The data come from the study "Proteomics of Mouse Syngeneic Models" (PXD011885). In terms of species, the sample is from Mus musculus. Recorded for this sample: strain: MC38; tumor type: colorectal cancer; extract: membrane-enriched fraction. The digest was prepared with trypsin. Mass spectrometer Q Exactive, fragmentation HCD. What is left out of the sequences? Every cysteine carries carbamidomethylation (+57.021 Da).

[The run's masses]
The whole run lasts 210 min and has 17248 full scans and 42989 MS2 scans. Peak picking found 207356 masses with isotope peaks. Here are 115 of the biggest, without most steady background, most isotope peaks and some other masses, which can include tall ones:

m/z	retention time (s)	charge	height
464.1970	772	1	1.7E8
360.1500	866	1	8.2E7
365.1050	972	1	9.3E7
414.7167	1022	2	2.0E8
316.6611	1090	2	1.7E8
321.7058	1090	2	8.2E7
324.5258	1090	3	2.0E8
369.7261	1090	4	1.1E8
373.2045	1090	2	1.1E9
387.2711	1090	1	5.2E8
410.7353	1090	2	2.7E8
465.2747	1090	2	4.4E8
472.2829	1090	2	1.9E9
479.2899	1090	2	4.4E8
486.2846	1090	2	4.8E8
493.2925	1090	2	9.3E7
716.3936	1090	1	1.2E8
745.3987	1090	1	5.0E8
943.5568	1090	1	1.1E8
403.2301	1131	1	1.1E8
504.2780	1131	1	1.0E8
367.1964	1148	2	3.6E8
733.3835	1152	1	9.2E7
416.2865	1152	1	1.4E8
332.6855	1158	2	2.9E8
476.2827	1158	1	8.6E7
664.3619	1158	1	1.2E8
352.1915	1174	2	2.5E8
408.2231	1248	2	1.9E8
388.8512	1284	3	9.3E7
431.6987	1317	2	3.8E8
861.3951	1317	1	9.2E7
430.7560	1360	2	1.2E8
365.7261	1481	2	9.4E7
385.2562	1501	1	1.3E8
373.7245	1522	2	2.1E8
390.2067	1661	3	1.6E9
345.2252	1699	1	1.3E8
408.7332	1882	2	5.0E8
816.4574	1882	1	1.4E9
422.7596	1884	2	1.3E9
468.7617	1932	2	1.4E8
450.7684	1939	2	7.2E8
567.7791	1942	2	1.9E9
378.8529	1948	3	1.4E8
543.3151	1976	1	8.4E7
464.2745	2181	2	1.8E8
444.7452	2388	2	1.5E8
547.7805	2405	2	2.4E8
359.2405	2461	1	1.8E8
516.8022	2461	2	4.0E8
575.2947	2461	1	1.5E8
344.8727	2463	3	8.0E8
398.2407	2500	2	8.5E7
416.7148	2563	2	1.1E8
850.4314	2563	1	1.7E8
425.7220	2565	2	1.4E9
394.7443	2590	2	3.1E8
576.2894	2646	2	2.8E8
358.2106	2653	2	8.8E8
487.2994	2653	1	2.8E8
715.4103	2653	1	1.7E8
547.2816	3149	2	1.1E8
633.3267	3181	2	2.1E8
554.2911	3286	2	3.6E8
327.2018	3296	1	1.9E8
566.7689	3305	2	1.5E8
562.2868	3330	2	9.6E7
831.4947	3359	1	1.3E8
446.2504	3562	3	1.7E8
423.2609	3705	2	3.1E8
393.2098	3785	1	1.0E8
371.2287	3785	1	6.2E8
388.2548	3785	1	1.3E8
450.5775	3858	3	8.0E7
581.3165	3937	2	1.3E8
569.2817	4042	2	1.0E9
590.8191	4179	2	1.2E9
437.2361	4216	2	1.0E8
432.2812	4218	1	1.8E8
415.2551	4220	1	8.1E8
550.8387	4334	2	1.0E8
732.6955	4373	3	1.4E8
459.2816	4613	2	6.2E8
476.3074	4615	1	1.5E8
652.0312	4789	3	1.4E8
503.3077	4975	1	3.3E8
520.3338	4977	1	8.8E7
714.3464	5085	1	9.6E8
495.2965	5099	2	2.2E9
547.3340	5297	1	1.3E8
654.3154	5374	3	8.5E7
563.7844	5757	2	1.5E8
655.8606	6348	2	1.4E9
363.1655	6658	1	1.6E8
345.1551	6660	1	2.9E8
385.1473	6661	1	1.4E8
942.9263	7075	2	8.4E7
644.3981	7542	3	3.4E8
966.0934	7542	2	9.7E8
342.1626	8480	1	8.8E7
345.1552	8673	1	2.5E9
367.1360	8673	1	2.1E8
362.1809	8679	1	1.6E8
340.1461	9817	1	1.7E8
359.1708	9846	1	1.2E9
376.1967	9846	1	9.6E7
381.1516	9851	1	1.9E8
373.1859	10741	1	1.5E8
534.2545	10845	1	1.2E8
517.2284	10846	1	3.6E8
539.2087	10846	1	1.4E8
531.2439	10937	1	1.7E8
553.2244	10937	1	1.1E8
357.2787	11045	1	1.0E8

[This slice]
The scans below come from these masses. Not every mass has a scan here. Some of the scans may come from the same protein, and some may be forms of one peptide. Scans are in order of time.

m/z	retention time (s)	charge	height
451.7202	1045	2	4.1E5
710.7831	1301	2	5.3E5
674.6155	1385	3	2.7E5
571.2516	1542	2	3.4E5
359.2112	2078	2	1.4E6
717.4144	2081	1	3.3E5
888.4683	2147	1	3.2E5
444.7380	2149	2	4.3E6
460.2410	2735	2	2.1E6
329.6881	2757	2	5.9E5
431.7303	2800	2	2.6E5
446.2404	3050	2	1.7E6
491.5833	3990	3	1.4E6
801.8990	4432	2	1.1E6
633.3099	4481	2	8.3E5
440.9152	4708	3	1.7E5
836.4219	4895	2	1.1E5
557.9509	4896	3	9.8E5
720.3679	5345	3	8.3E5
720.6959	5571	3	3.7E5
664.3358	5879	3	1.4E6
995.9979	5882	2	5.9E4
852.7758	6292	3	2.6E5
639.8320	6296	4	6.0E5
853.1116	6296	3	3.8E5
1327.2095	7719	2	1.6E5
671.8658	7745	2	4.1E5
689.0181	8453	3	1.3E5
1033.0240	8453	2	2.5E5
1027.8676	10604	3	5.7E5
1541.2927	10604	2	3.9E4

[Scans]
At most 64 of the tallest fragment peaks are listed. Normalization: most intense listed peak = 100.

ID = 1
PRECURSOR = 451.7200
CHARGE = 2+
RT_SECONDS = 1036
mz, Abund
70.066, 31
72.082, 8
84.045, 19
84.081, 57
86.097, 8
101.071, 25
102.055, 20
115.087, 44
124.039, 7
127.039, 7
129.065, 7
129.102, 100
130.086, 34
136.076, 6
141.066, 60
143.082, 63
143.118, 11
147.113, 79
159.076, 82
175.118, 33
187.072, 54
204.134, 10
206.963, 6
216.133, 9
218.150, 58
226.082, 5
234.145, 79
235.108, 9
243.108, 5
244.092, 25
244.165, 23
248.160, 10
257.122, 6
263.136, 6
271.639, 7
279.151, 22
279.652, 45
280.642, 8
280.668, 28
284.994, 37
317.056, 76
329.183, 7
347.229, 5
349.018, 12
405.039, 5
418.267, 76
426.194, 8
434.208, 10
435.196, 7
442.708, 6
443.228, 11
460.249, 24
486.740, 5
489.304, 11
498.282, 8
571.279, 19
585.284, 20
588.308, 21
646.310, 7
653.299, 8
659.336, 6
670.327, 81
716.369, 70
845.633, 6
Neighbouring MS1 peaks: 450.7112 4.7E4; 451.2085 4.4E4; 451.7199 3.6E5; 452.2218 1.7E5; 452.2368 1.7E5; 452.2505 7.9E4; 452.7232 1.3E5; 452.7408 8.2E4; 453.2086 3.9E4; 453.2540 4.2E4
Leading candidate: GEGAQNQAK
Assignment confidence: 99%
From: Ribosome-binding protein 1 (Rrbp1, Q99PL5)
Annotation: immonium E-H2O 84.05; immonium K-NH3 84.08; immonium Q 101.07; immonium E 102.06; y_1-H2O 129.10; y_1-NH3 130.09; y_1 147.11; a_2 159.08; b_2 187.07; y_2 218.15; b_3-H2O 226.08; b_3 244.09; internal GAQ 257.12; y_3-NH3 329.18; precursor-H2O 2+ 442.71; y_4-NH3 443.23; y_4 460.25; y_5-NH3 571.28; y_5 588.31; y_7 716.37

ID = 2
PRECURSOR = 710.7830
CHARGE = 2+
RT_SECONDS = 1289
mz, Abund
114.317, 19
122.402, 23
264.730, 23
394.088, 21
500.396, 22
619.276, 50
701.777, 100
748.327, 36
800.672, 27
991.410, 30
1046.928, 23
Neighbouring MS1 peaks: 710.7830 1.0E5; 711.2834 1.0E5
Leading candidate: QDADDQENGSGER
Assignment confidence: 90%
From: Guanine nucleotide-binding protein-like 3 (Gnl3, Q8CI11)
Annotation: y_6 619.28; precursor-H2O 2+ 701.78; y_7 748.33; y_9 991.41

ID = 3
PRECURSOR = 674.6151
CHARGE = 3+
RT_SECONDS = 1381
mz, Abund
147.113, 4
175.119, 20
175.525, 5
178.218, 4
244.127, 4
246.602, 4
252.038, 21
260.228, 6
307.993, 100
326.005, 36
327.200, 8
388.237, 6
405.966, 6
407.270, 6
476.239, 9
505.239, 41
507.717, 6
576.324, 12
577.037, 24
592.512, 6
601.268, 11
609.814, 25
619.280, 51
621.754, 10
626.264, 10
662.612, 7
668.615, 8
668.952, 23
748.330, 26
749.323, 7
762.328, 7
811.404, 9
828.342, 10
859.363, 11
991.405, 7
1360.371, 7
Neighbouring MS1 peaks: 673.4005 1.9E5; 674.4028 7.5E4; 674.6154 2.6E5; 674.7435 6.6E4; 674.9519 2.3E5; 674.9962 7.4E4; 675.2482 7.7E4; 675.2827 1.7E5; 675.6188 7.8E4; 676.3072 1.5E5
Against scan 2, this peptide measures about 601.27 Da heavier. Recurring here: that scan's y_6, y_7 and y_9.
Leading candidate: QTEDKQDADDQENGSGER
Assignment confidence: 90%
From: Guanine nucleotide-binding protein-like 3 (Gnl3, Q8CI11)
Annotation: y_1 175.12; y_5 505.24; y_6-H2O 601.27; y_6 619.28; precursor-H2O 3+ 668.62; y_7 748.33; b_7-NH3 828.34; y_8-NH3 859.36; y_9 991.41

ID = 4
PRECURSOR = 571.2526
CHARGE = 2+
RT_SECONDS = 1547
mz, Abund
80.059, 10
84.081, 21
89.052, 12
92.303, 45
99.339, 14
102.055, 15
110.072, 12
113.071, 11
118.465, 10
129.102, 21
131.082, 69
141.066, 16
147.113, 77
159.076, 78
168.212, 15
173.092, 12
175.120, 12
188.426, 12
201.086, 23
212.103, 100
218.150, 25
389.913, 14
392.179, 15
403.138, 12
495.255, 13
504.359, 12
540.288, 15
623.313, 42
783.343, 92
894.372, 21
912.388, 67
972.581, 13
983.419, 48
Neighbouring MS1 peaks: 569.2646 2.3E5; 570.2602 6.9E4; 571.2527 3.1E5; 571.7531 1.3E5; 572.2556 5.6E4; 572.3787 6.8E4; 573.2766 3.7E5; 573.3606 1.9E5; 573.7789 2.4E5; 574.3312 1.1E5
Leading candidate: ASAECQNYAK
Assignment confidence: 99%
From: Ribosome-binding protein 1 (Rrbp1, Q99PL5)
Annotation: immonium K-NH3 84.08; immonium E 102.06; y_1-H2O 129.10; a_2 131.08; b_2-H2O 141.07; y_1 147.11; b_2 159.08; internal AE-CO 173.09; internal AE 201.09; b_3-H2O 212.10; y_2 218.15; y_6 2+ 392.18; internal CQN 403.14; y_4 495.26; y_5 623.31; y_6 783.34; y_7-H2O 894.37; y_7 912.39; y_8 983.42

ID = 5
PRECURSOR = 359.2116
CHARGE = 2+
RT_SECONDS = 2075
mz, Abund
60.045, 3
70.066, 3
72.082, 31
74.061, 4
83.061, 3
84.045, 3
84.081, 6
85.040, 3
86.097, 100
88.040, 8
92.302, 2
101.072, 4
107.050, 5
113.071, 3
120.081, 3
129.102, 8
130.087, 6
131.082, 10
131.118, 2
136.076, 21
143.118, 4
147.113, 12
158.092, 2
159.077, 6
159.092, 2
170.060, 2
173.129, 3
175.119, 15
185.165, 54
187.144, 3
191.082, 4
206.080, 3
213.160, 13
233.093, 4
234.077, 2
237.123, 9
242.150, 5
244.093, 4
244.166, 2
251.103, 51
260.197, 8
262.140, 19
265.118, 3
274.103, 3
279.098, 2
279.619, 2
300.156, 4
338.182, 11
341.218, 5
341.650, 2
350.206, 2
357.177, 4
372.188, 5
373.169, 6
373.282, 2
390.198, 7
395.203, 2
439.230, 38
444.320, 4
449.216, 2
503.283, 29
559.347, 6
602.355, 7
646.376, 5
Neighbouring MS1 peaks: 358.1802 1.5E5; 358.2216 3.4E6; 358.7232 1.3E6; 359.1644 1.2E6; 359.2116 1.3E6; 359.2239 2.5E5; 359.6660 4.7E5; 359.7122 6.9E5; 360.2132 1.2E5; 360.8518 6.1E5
Leading candidate: ASDALLK
Assignment confidence: 99%
From: B-cell receptor-associated protein 29 (Bcap29, Q61334)
Annotation: immonium S 60.05; immonium K-NH3 84.08; immonium L/I 86.10; immonium D 88.04; y_1-H2O 129.10; y_1-NH3 130.09; a_2 131.08; y_1 147.11; b_2 159.08; y_2 260.20; b_3 274.10; internal DAL 300.16; precursor-H2O 2+ 350.21; y_3 373.28; y_4 444.32; y_5 559.35; y_6 646.38

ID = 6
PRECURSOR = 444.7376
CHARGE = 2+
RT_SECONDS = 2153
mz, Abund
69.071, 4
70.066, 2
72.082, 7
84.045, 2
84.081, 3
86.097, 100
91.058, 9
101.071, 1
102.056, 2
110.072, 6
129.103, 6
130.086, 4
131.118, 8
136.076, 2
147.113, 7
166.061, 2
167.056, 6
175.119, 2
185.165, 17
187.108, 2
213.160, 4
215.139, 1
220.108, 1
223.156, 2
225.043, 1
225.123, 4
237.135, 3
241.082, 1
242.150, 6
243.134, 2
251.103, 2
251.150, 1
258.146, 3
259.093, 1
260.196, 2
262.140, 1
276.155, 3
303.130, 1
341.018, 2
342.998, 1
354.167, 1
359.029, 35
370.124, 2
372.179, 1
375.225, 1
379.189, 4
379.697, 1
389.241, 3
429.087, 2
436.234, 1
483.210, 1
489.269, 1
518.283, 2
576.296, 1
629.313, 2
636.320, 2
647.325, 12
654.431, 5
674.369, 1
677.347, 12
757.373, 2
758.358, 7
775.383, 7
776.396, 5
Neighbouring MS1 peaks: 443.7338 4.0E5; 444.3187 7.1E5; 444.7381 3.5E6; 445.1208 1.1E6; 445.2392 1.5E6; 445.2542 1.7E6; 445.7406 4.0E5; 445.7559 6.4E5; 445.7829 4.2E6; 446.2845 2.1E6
Leading candidate: IQEELEK
Assignment confidence: 85%
Other possibilities: LQEELEK [15%]
From: Ribosome-binding protein 1 (Rrbp1, Q99PL5) (or a close relative)
Annotation (best match): immonium E-H2O 84.05; immonium K-NH3 84.08; immonium L/I 86.10; immonium Q 101.07; immonium E 102.06; y_1-H2O 129.10; y_1-NH3 130.09; y_1 147.11; internal EL-CO 215.14; b_2-NH3 225.12; internal EE-H2O 241.08; b_2 242.15; internal EL 243.13; y_2-H2O 258.15; internal EE 259.09; y_2 276.16; b_3-NH3 354.17; internal EEL 372.18; y_6-H2O 2+ 379.19; y_3 389.24; b_4-NH3 483.21; y_4 518.28; y_5-H2O 629.31; y_5 647.33; y_6-H2O 757.37; y_6-NH3 758.36; y_6 775.38

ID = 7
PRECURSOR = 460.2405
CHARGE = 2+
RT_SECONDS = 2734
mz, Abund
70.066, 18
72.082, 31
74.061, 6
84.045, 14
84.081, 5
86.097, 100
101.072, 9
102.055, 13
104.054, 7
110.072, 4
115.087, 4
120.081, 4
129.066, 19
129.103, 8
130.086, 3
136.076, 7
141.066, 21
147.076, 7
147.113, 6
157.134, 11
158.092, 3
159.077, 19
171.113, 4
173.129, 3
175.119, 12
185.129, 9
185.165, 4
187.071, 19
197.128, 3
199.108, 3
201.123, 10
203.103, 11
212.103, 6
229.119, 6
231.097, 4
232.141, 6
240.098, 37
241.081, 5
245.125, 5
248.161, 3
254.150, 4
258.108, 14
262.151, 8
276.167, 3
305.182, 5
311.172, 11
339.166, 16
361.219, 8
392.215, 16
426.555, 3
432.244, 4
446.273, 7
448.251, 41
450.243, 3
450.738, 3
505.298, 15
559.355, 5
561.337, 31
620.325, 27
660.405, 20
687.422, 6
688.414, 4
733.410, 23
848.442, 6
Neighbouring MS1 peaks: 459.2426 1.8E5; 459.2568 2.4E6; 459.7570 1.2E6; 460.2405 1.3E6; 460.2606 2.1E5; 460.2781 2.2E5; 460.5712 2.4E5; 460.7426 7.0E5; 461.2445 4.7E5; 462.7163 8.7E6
Leading candidate: ADLDISGTK
Assignment confidence: 99%
From: AHNAK nucleoprotein (Ahnak, E9Q616)
Annotation: immonium T 74.06; immonium K-NH3 84.08; immonium L/I 86.10; y_1-H2O 129.10; y_1-NH3 130.09; y_1 147.11; a_2 159.08; b_2 187.07; y_2 248.16; y_3 305.18; y_4 392.22; y_5 505.30; y_6 620.33; y_7 733.41; y_8 848.44
Probably co-isolated: EQVLSVSR, charge 2, m/z 459.26; its peaks: y_1 175.12; b_2 258.11; y_2 262.15; y_3 361.22; y_4 448.25; y_5 561.34; y_6 660.41

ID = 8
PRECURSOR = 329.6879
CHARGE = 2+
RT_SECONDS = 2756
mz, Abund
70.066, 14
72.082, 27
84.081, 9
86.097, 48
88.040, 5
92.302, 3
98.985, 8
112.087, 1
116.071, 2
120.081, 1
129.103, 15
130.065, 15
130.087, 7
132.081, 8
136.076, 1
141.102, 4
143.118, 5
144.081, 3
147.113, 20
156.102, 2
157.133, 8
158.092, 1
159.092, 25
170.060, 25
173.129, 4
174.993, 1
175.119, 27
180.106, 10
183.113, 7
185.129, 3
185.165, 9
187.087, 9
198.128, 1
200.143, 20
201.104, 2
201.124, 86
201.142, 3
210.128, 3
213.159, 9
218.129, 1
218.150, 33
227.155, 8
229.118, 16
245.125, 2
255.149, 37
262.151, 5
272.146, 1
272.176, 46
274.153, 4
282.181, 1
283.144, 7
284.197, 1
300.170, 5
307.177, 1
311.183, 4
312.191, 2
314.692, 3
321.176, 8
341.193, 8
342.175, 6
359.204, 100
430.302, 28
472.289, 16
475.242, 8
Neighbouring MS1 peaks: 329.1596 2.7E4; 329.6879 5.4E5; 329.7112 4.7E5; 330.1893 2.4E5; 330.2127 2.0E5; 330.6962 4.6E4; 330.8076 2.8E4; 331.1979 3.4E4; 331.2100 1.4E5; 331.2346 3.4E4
Leading candidate: unidentified

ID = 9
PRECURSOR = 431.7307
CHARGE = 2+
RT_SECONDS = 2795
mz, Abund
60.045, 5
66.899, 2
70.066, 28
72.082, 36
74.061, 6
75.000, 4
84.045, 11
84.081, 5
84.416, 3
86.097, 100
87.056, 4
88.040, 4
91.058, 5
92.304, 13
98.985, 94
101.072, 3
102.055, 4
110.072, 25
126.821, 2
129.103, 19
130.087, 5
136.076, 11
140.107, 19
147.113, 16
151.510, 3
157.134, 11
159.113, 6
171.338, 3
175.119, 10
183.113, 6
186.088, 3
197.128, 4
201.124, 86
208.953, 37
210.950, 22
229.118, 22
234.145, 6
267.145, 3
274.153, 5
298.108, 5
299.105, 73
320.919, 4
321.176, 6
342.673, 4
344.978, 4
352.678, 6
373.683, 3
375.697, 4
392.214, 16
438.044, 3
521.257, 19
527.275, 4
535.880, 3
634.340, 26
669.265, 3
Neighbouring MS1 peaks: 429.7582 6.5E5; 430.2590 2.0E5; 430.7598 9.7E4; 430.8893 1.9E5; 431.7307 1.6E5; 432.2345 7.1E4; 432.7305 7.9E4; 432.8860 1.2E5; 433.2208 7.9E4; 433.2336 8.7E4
Leading candidate: DLLEASSK
Assignment confidence: 99%
From: DnaJ homolog subfamily C member 15 (Dnajc15, Q78YY6)
Annotation: immonium S 60.05; immonium E-H2O 84.05; immonium K-NH3 84.08; immonium L/I 86.10; a_1 88.04; immonium E 102.06; y_1-H2O 129.10; y_1-NH3 130.09; y_1 147.11; a_2 201.12; b_2 229.12; y_2 234.15; y_3 321.18; y_4 392.21; y_5 521.26; y_6 634.34

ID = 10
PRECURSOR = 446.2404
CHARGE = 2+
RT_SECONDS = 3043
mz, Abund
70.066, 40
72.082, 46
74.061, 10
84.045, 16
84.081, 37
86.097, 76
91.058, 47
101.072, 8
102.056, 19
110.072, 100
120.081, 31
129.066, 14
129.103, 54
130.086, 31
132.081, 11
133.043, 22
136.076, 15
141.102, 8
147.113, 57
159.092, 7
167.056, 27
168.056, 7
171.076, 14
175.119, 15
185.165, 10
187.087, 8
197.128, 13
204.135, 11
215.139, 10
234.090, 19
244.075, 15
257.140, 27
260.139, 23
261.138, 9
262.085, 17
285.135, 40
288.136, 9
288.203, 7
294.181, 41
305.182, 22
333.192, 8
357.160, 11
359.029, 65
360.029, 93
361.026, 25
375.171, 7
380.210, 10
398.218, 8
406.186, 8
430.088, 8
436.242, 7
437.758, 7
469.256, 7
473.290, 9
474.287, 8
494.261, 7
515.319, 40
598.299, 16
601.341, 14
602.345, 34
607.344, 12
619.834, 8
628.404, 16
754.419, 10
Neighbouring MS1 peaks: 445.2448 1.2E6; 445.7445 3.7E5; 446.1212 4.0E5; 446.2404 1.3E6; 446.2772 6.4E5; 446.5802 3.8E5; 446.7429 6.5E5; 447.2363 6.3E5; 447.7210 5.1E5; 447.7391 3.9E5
Leading candidate: HFIAEFK
Assignment confidence: 99%
From: Heat shock cognate 71 kDa protein (Hspa8, P63017)
Annotation: immonium E-H2O 84.05; immonium K-NH3 84.08; immonium L/I 86.10; immonium E 102.06; immonium H 110.07; immonium F 120.08; y_1-H2O 129.10; y_1-NH3 130.09; y_1 147.11; a_2 257.14; b_2 285.14; y_2 294.18; b_3-H2O 380.21; b_3 398.22; b_4 469.26; y_4 494.26; b_5 598.30; y_5 607.34; y_6 754.42

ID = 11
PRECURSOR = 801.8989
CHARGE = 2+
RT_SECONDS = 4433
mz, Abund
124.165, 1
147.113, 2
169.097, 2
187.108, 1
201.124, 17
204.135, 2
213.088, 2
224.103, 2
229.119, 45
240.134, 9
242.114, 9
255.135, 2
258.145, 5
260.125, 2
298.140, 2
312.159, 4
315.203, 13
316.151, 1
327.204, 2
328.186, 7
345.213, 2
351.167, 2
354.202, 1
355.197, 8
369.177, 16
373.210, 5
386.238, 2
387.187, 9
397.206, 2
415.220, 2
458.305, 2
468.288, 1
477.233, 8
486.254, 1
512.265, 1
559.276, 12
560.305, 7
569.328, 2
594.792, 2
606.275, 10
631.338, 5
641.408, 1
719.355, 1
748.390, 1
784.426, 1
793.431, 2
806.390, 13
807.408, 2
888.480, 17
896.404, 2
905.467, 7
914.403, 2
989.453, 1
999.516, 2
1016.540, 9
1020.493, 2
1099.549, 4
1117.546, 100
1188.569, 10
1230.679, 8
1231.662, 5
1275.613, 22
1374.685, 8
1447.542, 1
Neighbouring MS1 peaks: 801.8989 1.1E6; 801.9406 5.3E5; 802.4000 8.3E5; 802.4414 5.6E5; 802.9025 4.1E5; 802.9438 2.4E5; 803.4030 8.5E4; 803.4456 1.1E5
Leading candidate: VEVSAPDVSIEGSEGK
Assignment confidence: 99%
From: AHNAK nucleoprotein (Ahnak, E9Q616)
Annotation: y_1 147.11; internal AP 169.10; y_2-NH3 187.11; a_2 201.12; y_2 204.14; internal PD 213.09; b_2 229.12; internal VSA-H2O 240.13; internal VSA 258.15; internal PDV 312.16; y_3-NH3 316.15; b_3 328.19; internal VSAP 355.20; internal EVSA 387.19; b_4-H2O 397.21; b_4 415.22; y_5 477.23; b_5 486.25; y_11 2+ 559.28; y_12 2+ 594.79; y_6 606.28; y_7 719.36; y_8 806.39; y_9 905.47; y_10 1020.49; y_11 1117.55; y_12 1188.57; y_13 1275.61; y_14 1374.69
Probably co-isolated: ATSLLTQSGLASSAPAK, charge 2, m/z 801.94; its peaks: b_3 260.13; y_3 315.20; b_4 373.21; y_4 386.24; y_6 560.31; y_7 631.34; y_10 888.48; y_11 1016.54; y_13 1230.68

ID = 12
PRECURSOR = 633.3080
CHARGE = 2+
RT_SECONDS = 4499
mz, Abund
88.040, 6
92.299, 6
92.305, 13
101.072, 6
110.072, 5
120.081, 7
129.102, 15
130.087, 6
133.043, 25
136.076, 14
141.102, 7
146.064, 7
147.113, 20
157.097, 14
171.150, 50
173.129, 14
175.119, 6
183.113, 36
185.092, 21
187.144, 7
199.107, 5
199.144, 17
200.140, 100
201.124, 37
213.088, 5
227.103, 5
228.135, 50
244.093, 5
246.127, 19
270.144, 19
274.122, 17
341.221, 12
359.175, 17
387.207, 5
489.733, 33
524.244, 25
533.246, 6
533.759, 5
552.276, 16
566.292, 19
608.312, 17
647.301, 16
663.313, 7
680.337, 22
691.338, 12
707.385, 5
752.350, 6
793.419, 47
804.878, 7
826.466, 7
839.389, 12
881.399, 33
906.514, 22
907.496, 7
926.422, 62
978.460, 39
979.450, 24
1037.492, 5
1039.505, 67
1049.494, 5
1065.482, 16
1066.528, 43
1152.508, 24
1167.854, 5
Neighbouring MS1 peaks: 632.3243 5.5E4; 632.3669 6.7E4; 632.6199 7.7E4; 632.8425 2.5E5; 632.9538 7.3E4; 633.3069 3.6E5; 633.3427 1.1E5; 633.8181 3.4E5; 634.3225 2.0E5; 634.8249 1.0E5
Leading candidate: ISSPSFSSYYK
Assignment confidence: 99%
From: DnaJ homolog subfamily C member 15 (Dnajc15, Q78YY6)
Annotation: immonium F 120.08; y_1-H2O 129.10; y_1-NH3 130.09; immonium Y 136.08; y_1 147.11; a_2 173.13; b_2-H2O 183.11; b_2 201.12; b_3-H2O 270.14; y_8 2+ 489.73; y_9-H2O 2+ 524.24; y_9 2+ 533.25; y_5 647.30; y_7 881.40; y_8 978.46; y_9 1065.48; y_10 1152.51

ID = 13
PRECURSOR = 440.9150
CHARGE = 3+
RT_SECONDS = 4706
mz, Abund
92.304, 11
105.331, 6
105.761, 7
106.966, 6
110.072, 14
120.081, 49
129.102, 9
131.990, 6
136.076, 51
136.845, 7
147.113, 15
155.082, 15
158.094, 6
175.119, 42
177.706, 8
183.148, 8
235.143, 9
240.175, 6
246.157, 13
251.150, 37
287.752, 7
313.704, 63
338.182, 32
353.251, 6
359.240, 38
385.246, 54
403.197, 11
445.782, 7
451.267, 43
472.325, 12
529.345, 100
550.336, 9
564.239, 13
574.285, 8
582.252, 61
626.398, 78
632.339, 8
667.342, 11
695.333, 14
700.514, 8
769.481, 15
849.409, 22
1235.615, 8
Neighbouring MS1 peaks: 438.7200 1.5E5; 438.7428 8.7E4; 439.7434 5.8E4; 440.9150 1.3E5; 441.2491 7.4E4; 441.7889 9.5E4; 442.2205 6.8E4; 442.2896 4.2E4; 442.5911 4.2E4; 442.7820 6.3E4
Leading candidate: LHTDDLPGILAR
Assignment confidence: 99%
From: Protoheme IX farnesyltransferase, mitochondrial (Cox10, Q8CFY5)
Annotation: immonium H 110.07; internal PG 155.08; y_1-NH3 158.09; y_1 175.12; y_2 246.16; b_2 251.15; y_6 2+ 313.70; y_3 359.24; y_4 472.33; y_5 529.35; b_5-H2O 564.24; b_5 582.25; y_6 626.40; a_6 667.34; b_6 695.33; b_8 849.41

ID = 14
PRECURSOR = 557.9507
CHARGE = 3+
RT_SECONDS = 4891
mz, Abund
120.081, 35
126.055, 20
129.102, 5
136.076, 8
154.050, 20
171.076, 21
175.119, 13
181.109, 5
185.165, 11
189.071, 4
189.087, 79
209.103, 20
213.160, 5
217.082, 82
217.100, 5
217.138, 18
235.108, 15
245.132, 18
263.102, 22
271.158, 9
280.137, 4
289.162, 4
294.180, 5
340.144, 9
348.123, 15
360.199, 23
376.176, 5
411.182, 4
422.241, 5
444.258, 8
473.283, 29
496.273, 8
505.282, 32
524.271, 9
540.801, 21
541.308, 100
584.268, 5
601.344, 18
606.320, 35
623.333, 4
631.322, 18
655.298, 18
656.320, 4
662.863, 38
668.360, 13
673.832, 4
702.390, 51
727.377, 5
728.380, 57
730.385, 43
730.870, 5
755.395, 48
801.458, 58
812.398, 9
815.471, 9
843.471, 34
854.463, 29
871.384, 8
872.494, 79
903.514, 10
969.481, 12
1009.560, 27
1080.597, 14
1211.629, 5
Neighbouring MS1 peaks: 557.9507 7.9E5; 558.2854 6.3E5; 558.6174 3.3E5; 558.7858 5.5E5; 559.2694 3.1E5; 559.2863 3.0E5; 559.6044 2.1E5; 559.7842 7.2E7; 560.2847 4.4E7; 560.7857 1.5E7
Leading candidate: SEMLMAHAVTQLANR
Assignment confidence: 99%
From: T-complex protein 1 subunit beta (Cct2, P80314)
Annotation: y_1 175.12; internal AH-CO 181.11; a_2 189.09; internal AH 209.10; b_2 217.08; internal ML-CO 217.14; internal ML 245.13; y_2 289.16; internal MAH 340.14; b_3 348.12; y_3 360.20; internal MLM 376.18; internal MAHA 411.18; y_4 473.28; y_9-H2O 2+ 496.27; y_9 2+ 505.28; y_10 2+ 540.80; y_5 601.34; y_11 2+ 606.32; y_12 2+ 662.86; y_6 702.39; y_13 2+ 728.38; y_7 801.46; b_8 871.38; y_8 872.49; y_9 1009.56; y_10 1080.60; y_11 1211.63

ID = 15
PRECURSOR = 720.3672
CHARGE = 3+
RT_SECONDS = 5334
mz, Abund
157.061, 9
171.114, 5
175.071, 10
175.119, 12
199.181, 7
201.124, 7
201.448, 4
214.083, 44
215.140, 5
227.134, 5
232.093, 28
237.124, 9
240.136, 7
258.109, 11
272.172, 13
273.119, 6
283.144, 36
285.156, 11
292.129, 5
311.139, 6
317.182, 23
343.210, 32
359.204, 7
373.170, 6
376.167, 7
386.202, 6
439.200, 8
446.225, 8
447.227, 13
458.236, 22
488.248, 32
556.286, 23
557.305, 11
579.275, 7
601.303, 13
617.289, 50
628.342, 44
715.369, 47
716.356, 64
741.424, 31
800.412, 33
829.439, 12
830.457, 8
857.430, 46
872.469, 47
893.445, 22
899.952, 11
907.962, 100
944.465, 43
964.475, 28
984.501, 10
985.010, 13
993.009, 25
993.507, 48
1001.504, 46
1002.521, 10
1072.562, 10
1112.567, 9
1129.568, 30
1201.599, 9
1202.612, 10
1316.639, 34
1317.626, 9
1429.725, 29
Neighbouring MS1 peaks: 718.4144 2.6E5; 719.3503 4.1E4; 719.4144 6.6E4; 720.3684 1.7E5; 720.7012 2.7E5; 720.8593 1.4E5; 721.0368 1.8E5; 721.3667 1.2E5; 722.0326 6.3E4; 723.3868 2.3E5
Leading candidate: SSGLTNGILDEKDIVEESPR
Assignment confidence: 99%
From: Guanine nucleotide-binding protein-like 3 (Gnl3, Q8CI11)
Annotation: b_2-H2O 157.06; internal GL 171.11; b_2 175.07; y_1 175.12; b_3-H2O 214.08; internal LT 215.14; b_3 232.09; y_2 272.17; internal TNG 273.12; internal NGI 285.16; y_3 359.20; internal DEK 373.17; internal GLTN 386.20; b_5 446.23; y_4 488.25; y_10 2+ 601.30; b_7 617.29; y_12 2+ 715.37; y_6 716.36; y_14 2+ 800.41; y_7 829.44; y_15 2+ 857.43; y_16 2+ 907.96; y_8 944.47; y_18-NH3 2+ 984.50; y_18-NH3 2+ M+1 985.01; y_18 2+ 993.01; y_18 2+ M+1 993.51; y_9 1072.56; y_10 1201.60; y_10 M+1 1202.61; y_11 1316.64; y_12 1429.73
Probably co-isolated: FYQEMLAVDAPR, charge 2, m/z 720.36; its peaks: b_2 311.14; y_3 343.21; b_3 439.20; y_4 458.24; y_5 557.31; y_6 628.34; y_7 741.42; y_8 872.47; y_9 1001.50; y_10 1129.57

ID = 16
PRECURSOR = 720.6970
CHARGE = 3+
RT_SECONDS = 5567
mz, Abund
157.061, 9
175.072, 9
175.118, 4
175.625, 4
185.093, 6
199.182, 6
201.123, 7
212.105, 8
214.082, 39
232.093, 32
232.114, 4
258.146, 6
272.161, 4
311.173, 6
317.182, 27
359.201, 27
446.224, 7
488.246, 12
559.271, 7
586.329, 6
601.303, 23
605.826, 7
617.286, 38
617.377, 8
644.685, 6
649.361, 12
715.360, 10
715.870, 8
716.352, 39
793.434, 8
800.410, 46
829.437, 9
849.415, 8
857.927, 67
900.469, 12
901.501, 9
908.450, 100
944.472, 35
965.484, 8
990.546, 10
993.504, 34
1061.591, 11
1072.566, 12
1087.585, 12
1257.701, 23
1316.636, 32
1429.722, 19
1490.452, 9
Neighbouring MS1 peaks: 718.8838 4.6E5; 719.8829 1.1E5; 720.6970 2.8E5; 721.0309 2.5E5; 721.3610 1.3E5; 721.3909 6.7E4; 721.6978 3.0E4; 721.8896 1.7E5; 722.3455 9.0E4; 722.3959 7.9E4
Against scan 15, the neutral mass is about 0.99 Da heavier. The peaks in common include that scan's y_7, y_8, y_9, y_10 2+, y_11, y_12, y_12 2+ and y_14 2+. Moved by the same mass, divided by the ion's charge: that scan's y_15 2+ to 857.93, y_16 2+ to 908.45, y_18 2+ to 993.50.
Leading candidate: SSGLTN(+0.98)GILDEKDIVEESPR
Assignment confidence: 99%
From: Guanine nucleotide-binding protein-like 3 (Gnl3, Q8CI11)
Annotation: b_2-H2O 157.06; b_2 175.07; y_1 175.12; internal SP 185.09; b_3-H2O 214.08; b_3 232.09; internal EK 258.15; internal GLT 272.16; y_3 359.20; b_5 446.22; y_4 488.25; y_10 2+ 601.30; y_5 617.29; y_12 2+ 715.36; y_6 716.35; y_14 2+ 800.41; y_7 829.44; y_15-NH3 2+ 849.42; y_15 2+ 857.93; y_16 2+ 908.45; y_8 944.47; y_18 2+ 993.50; y_9 1072.57; y_11 1316.64; y_12 1429.72

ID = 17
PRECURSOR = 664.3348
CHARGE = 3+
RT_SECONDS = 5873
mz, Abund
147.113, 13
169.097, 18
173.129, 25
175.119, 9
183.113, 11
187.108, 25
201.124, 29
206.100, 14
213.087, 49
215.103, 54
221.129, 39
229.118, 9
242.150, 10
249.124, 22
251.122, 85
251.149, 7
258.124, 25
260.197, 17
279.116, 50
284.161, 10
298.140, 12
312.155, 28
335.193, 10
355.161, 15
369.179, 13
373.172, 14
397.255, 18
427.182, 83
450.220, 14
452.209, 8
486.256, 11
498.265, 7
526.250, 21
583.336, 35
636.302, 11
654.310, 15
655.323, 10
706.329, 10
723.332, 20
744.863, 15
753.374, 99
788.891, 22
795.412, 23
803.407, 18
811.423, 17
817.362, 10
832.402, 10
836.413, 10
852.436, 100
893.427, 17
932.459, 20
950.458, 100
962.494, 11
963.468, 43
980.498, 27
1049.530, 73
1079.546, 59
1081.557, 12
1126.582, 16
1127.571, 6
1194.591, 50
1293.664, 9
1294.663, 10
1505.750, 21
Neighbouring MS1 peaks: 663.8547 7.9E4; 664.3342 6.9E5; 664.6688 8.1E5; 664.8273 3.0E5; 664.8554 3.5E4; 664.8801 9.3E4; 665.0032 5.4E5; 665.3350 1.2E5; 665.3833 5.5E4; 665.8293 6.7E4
Leading candidate: VDISAPDVDVQGPDWHLK
Assignment confidence: 99%
From: AHNAK nucleoprotein (Ahnak, E9Q616)
Annotation: y_1 147.11; a_2 187.11; b_2 215.10; y_2 260.20; internal PDV 312.16; y_3 397.26; internal PDVD 427.18; b_5 486.26; internal PDVDV 526.25; y_4 583.34; internal PDVDVQ 654.31; y_13-NH3 2+ 744.86; y_13 2+ 753.37; y_14 2+ 788.89; y_6 795.41; y_15 2+ 832.40; y_7 852.44; y_8-NH3 963.47; y_8 980.50; y_10 1194.59; y_11 1293.66; y_11 M+1 1294.66; y_13 1505.75
Probably co-isolated: MFVGGLSWDTSK, charge 2, m/z 664.32; its peaks: b_2 279.12; y_3 335.19; y_4 450.22; y_5 636.30; y_6 723.33; y_7 836.41; y_9 950.46; y_10 1049.53

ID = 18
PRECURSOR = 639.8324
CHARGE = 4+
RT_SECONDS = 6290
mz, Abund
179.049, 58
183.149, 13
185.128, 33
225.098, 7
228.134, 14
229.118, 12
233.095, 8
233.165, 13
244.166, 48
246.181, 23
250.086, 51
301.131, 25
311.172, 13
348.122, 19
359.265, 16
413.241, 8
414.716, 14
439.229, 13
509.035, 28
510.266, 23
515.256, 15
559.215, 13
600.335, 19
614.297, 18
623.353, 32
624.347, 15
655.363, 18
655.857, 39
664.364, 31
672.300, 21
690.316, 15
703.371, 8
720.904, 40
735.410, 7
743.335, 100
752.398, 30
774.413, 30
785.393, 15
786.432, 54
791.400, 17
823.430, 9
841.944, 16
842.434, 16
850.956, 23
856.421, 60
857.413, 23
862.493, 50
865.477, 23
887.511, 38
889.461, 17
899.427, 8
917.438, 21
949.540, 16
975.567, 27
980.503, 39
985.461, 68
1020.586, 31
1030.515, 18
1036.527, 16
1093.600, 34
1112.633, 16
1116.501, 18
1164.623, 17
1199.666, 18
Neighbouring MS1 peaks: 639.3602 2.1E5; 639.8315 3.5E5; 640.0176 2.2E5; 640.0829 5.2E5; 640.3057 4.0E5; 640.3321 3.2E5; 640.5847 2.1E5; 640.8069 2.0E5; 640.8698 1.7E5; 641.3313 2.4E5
Leading candidate: ALYHEEIEMLQSHISETSVIVK
Assignment confidence: 99%
From: Keratin, type II cuticular Hb4 (Krt84, Q99M73) (or a close relative), a common contaminant
Annotation: b_2 185.13; internal SH 225.10; y_2 246.18; internal YH 301.13; y_3 359.27; internal YHEE 559.22; y_11 2+ 600.34; b_5 614.30; y_12-H2O 2+ 655.36; y_12-NH3 2+ 655.86; y_12 2+ 664.36; y_13 2+ 720.90; b_6 743.34; y_14 2+ 786.43; y_20 3+ 791.40; y_15-H2O 2+ 841.94; y_15-NH3 2+ 842.43; y_15 2+ 850.96; b_7 856.42; y_8 862.49; y_9 975.57; b_8 985.46; y_18 2+ 1036.53; y_10 1112.63; b_9 1116.50; y_11 1199.67
Probably co-isolated: LALDIEIATYR, charge 2, m/z 639.36; its peaks: b_4 413.24; y_3 439.23; y_4 510.27; y_5 623.35; y_6 752.40; y_7 865.48; y_8 980.50; y_10 1164.62

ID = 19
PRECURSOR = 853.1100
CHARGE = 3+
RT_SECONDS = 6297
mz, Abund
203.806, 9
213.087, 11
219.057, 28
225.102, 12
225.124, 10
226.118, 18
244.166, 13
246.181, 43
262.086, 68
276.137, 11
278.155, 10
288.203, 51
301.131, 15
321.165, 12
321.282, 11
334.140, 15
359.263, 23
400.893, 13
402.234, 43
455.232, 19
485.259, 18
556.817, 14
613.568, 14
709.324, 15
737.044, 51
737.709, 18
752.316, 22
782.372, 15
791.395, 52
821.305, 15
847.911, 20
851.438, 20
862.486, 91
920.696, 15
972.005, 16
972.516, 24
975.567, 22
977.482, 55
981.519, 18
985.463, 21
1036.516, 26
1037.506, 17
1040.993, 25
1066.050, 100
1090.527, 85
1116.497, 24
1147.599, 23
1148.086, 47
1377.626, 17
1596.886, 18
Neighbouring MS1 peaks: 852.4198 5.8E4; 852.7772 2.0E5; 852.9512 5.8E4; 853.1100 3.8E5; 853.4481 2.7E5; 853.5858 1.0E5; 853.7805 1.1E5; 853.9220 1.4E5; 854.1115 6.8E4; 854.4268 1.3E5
Leading candidate: ALYHEEIEMLQSHISETSVIVK isolated at M+1
Assignment confidence: 90%
From: Keratin, type II cuticular Hb4 (Krt84, Q99M73) (or a close relative), a common contaminant
Annotation: y_2 246.18; y_3 359.26; b_4 485.26; y_10 2+ 556.82; y_19 3+ 737.04; b_13-H2O 2+ 782.37; y_20 3+ 791.40; b_14 2+ 847.91; y_8 862.49; y_17 2+ 972.01; y_9 975.57; b_8 985.46; y_18 2+ 1036.52; b_18-H2O 2+ 1040.99; b_19-H2O 2+ 1090.53; b_9 1116.50

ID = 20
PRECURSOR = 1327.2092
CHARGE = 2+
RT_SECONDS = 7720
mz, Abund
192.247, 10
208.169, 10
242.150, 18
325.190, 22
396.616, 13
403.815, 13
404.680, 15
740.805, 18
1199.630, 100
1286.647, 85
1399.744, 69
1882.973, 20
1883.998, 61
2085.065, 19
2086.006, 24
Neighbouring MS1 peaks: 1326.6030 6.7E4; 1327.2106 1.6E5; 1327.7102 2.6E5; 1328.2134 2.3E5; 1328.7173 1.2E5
Leading candidate: QITIIDSPCLIISPCNSPTALALR
Assignment confidence: 90%
From: Guanine nucleotide-binding protein-like 3 (Gnl3, Q8CI11)
Annotation: b_2 242.15; b_3-H2O 325.19; y_11 1199.63; y_12 1286.65; y_13 1399.74; y_17 1882.97; y_19 2085.07

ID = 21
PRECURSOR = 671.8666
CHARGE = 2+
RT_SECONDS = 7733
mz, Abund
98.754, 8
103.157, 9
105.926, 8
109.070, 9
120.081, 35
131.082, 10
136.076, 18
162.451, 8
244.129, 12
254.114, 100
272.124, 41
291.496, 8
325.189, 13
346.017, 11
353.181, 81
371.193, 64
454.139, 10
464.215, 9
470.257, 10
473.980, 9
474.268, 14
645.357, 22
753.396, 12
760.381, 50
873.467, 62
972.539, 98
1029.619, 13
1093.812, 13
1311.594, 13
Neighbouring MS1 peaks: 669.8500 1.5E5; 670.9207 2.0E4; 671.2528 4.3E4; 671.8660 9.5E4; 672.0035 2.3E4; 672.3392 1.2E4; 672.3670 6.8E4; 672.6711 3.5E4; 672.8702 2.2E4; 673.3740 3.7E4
Leading candidate: unassigned

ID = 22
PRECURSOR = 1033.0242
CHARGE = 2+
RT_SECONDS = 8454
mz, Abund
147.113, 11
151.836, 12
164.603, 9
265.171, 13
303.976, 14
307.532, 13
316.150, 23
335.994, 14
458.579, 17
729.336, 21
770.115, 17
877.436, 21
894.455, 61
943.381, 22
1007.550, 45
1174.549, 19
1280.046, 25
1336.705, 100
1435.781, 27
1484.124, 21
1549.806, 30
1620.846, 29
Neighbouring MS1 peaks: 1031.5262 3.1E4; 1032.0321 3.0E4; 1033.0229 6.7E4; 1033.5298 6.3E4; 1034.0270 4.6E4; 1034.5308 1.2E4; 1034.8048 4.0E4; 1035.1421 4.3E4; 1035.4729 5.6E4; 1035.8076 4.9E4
Leading candidate: SDLEANVDTLIQETEFLK
Assignment confidence: 90%
From: Keratin, type II cuticular Hb4 (Krt84, Q99M73) (or a close relative), a common contaminant
Annotation: y_1 147.11; b_3 316.15; b_7 729.34; y_7-NH3 877.44; y_7 894.46; y_8 1007.55; y_11 1336.71; y_12 1435.78; y_13 1549.81; y_14 1620.85

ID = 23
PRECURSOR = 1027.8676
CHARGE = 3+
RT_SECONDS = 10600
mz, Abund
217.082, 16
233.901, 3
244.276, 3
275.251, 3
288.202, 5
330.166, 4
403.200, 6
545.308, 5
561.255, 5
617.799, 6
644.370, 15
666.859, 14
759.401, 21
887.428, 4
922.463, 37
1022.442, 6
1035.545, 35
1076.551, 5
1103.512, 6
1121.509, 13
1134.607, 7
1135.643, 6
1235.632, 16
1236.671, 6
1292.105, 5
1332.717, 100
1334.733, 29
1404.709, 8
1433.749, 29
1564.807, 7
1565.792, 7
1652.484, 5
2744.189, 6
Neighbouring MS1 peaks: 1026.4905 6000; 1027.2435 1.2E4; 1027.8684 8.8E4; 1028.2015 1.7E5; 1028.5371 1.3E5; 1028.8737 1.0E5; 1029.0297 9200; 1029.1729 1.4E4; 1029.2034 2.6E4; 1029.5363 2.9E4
Leading candidate: SELSSNFEQVILGLMTPTVLYDVQELR
Assignment confidence: 99%
From: Annexin A4 (Anxa4, P97429)
Annotation: b_2 217.08; y_2 288.20; b_3 330.17; internal GLMT 403.20; y_4 545.31; y_5 644.37; y_11 2+ 666.86; y_6 759.40; y_7 922.46; b_9 1022.44; y_8 1035.55; b_10-H2O 1103.51; b_10 1121.51; y_9 1134.61; y_11 1332.72; b_13 1404.71; y_12 1433.75; y_13 1564.81

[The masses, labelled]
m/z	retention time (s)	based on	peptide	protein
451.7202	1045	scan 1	GEGAQNQAK	Rrbp1
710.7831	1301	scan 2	QDADDQENGSGER	Gnl3
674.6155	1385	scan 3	QTEDKQDADDQENGSGER	Gnl3
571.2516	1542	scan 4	ASAECQNYAK	Rrbp1
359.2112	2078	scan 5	ASDALLK	Bcap29
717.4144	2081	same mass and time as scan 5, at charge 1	ASDALLK	Bcap29
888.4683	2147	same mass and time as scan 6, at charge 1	IQEELEK	Rrbp1 (or a close relative)
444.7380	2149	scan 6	IQEELEK	Rrbp1 (or a close relative)
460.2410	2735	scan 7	ADLDISGTK	Ahnak
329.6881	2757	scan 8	unknown	-
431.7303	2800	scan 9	DLLEASSK	Dnajc15
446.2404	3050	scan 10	HFIAEFK	Hspa8
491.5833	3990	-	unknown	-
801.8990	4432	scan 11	VEVSAPDVSIEGSEGK	Ahnak
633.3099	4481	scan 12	ISSPSFSSYYK	Dnajc15
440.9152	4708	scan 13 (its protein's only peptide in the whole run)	LHTDDLPGILAR	Cox10 (rests on one peptide)
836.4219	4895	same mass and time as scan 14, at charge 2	SEMLMAHAVTQLANR	Cct2
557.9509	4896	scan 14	SEMLMAHAVTQLANR	Cct2
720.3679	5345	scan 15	SSGLTNGILDEKDIVEESPR	Gnl3
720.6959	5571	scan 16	SSGLTN(+0.98)GILDEKDIVEESPR	Gnl3
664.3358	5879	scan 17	VDISAPDVDVQGPDWHLK	Ahnak
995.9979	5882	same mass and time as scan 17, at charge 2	VDISAPDVDVQGPDWHLK	Ahnak
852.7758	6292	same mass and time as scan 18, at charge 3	ALYHEEIEMLQSHISETSVIVK	Krt84 (or a close relative), a contaminant
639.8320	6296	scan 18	ALYHEEIEMLQSHISETSVIVK	Krt84 (or a close relative), a contaminant
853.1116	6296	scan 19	ALYHEEIEMLQSHISETSVIVK isolated at M+1	Krt84 (or a close relative), a contaminant
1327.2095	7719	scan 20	QITIIDSPCLIISPCNSPTALALR	Gnl3
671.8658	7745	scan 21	unknown	-
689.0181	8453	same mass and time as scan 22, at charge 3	SDLEANVDTLIQETEFLK	Krt84 (or a close relative), a contaminant
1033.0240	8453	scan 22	SDLEANVDTLIQETEFLK	Krt84 (or a close relative), a contaminant
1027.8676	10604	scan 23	SELSSNFEQVILGLMTPTVLYDVQELR	Anxa4
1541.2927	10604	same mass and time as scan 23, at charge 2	SELSSNFEQVILGLMTPTVLYDVQELR	Anxa4

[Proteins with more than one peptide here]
- Scans 1, 4 and 6: 3 peptides of Ribosome-binding protein 1 (Rrbp1, Q99PL5). These scans cover residues 221-229, 1411-1420 and 1520-1526 of its 1605 residues. 1 of the peptides could also come from a close relative.
- Scans 2, 3, 15, 16 and 20: 4 peptides of Guanine nucleotide-binding protein-like 3 (Gnl3, Q8CI11). These scans cover residues 295-318 and 451-488 of its 538 residues.
- Scans 7, 11 and 17: 3 peptides of AHNAK nucleoprotein (Ahnak, E9Q616). These scans cover residues 775-799 and 1235-1252 of its 5656 residues.
- Scans 9 and 12: 2 peptides of DnaJ homolog subfamily C member 15 (Dnajc15, Q78YY6). These scans cover residues 73-83 and 140-147 of its 149 residues.
- Scans 18, 19 and 22: 2 peptides of Keratin, type II cuticular Hb4 (Krt84, Q99M73), a common contaminant. These scans cover residues 290-329 of its 603 residues.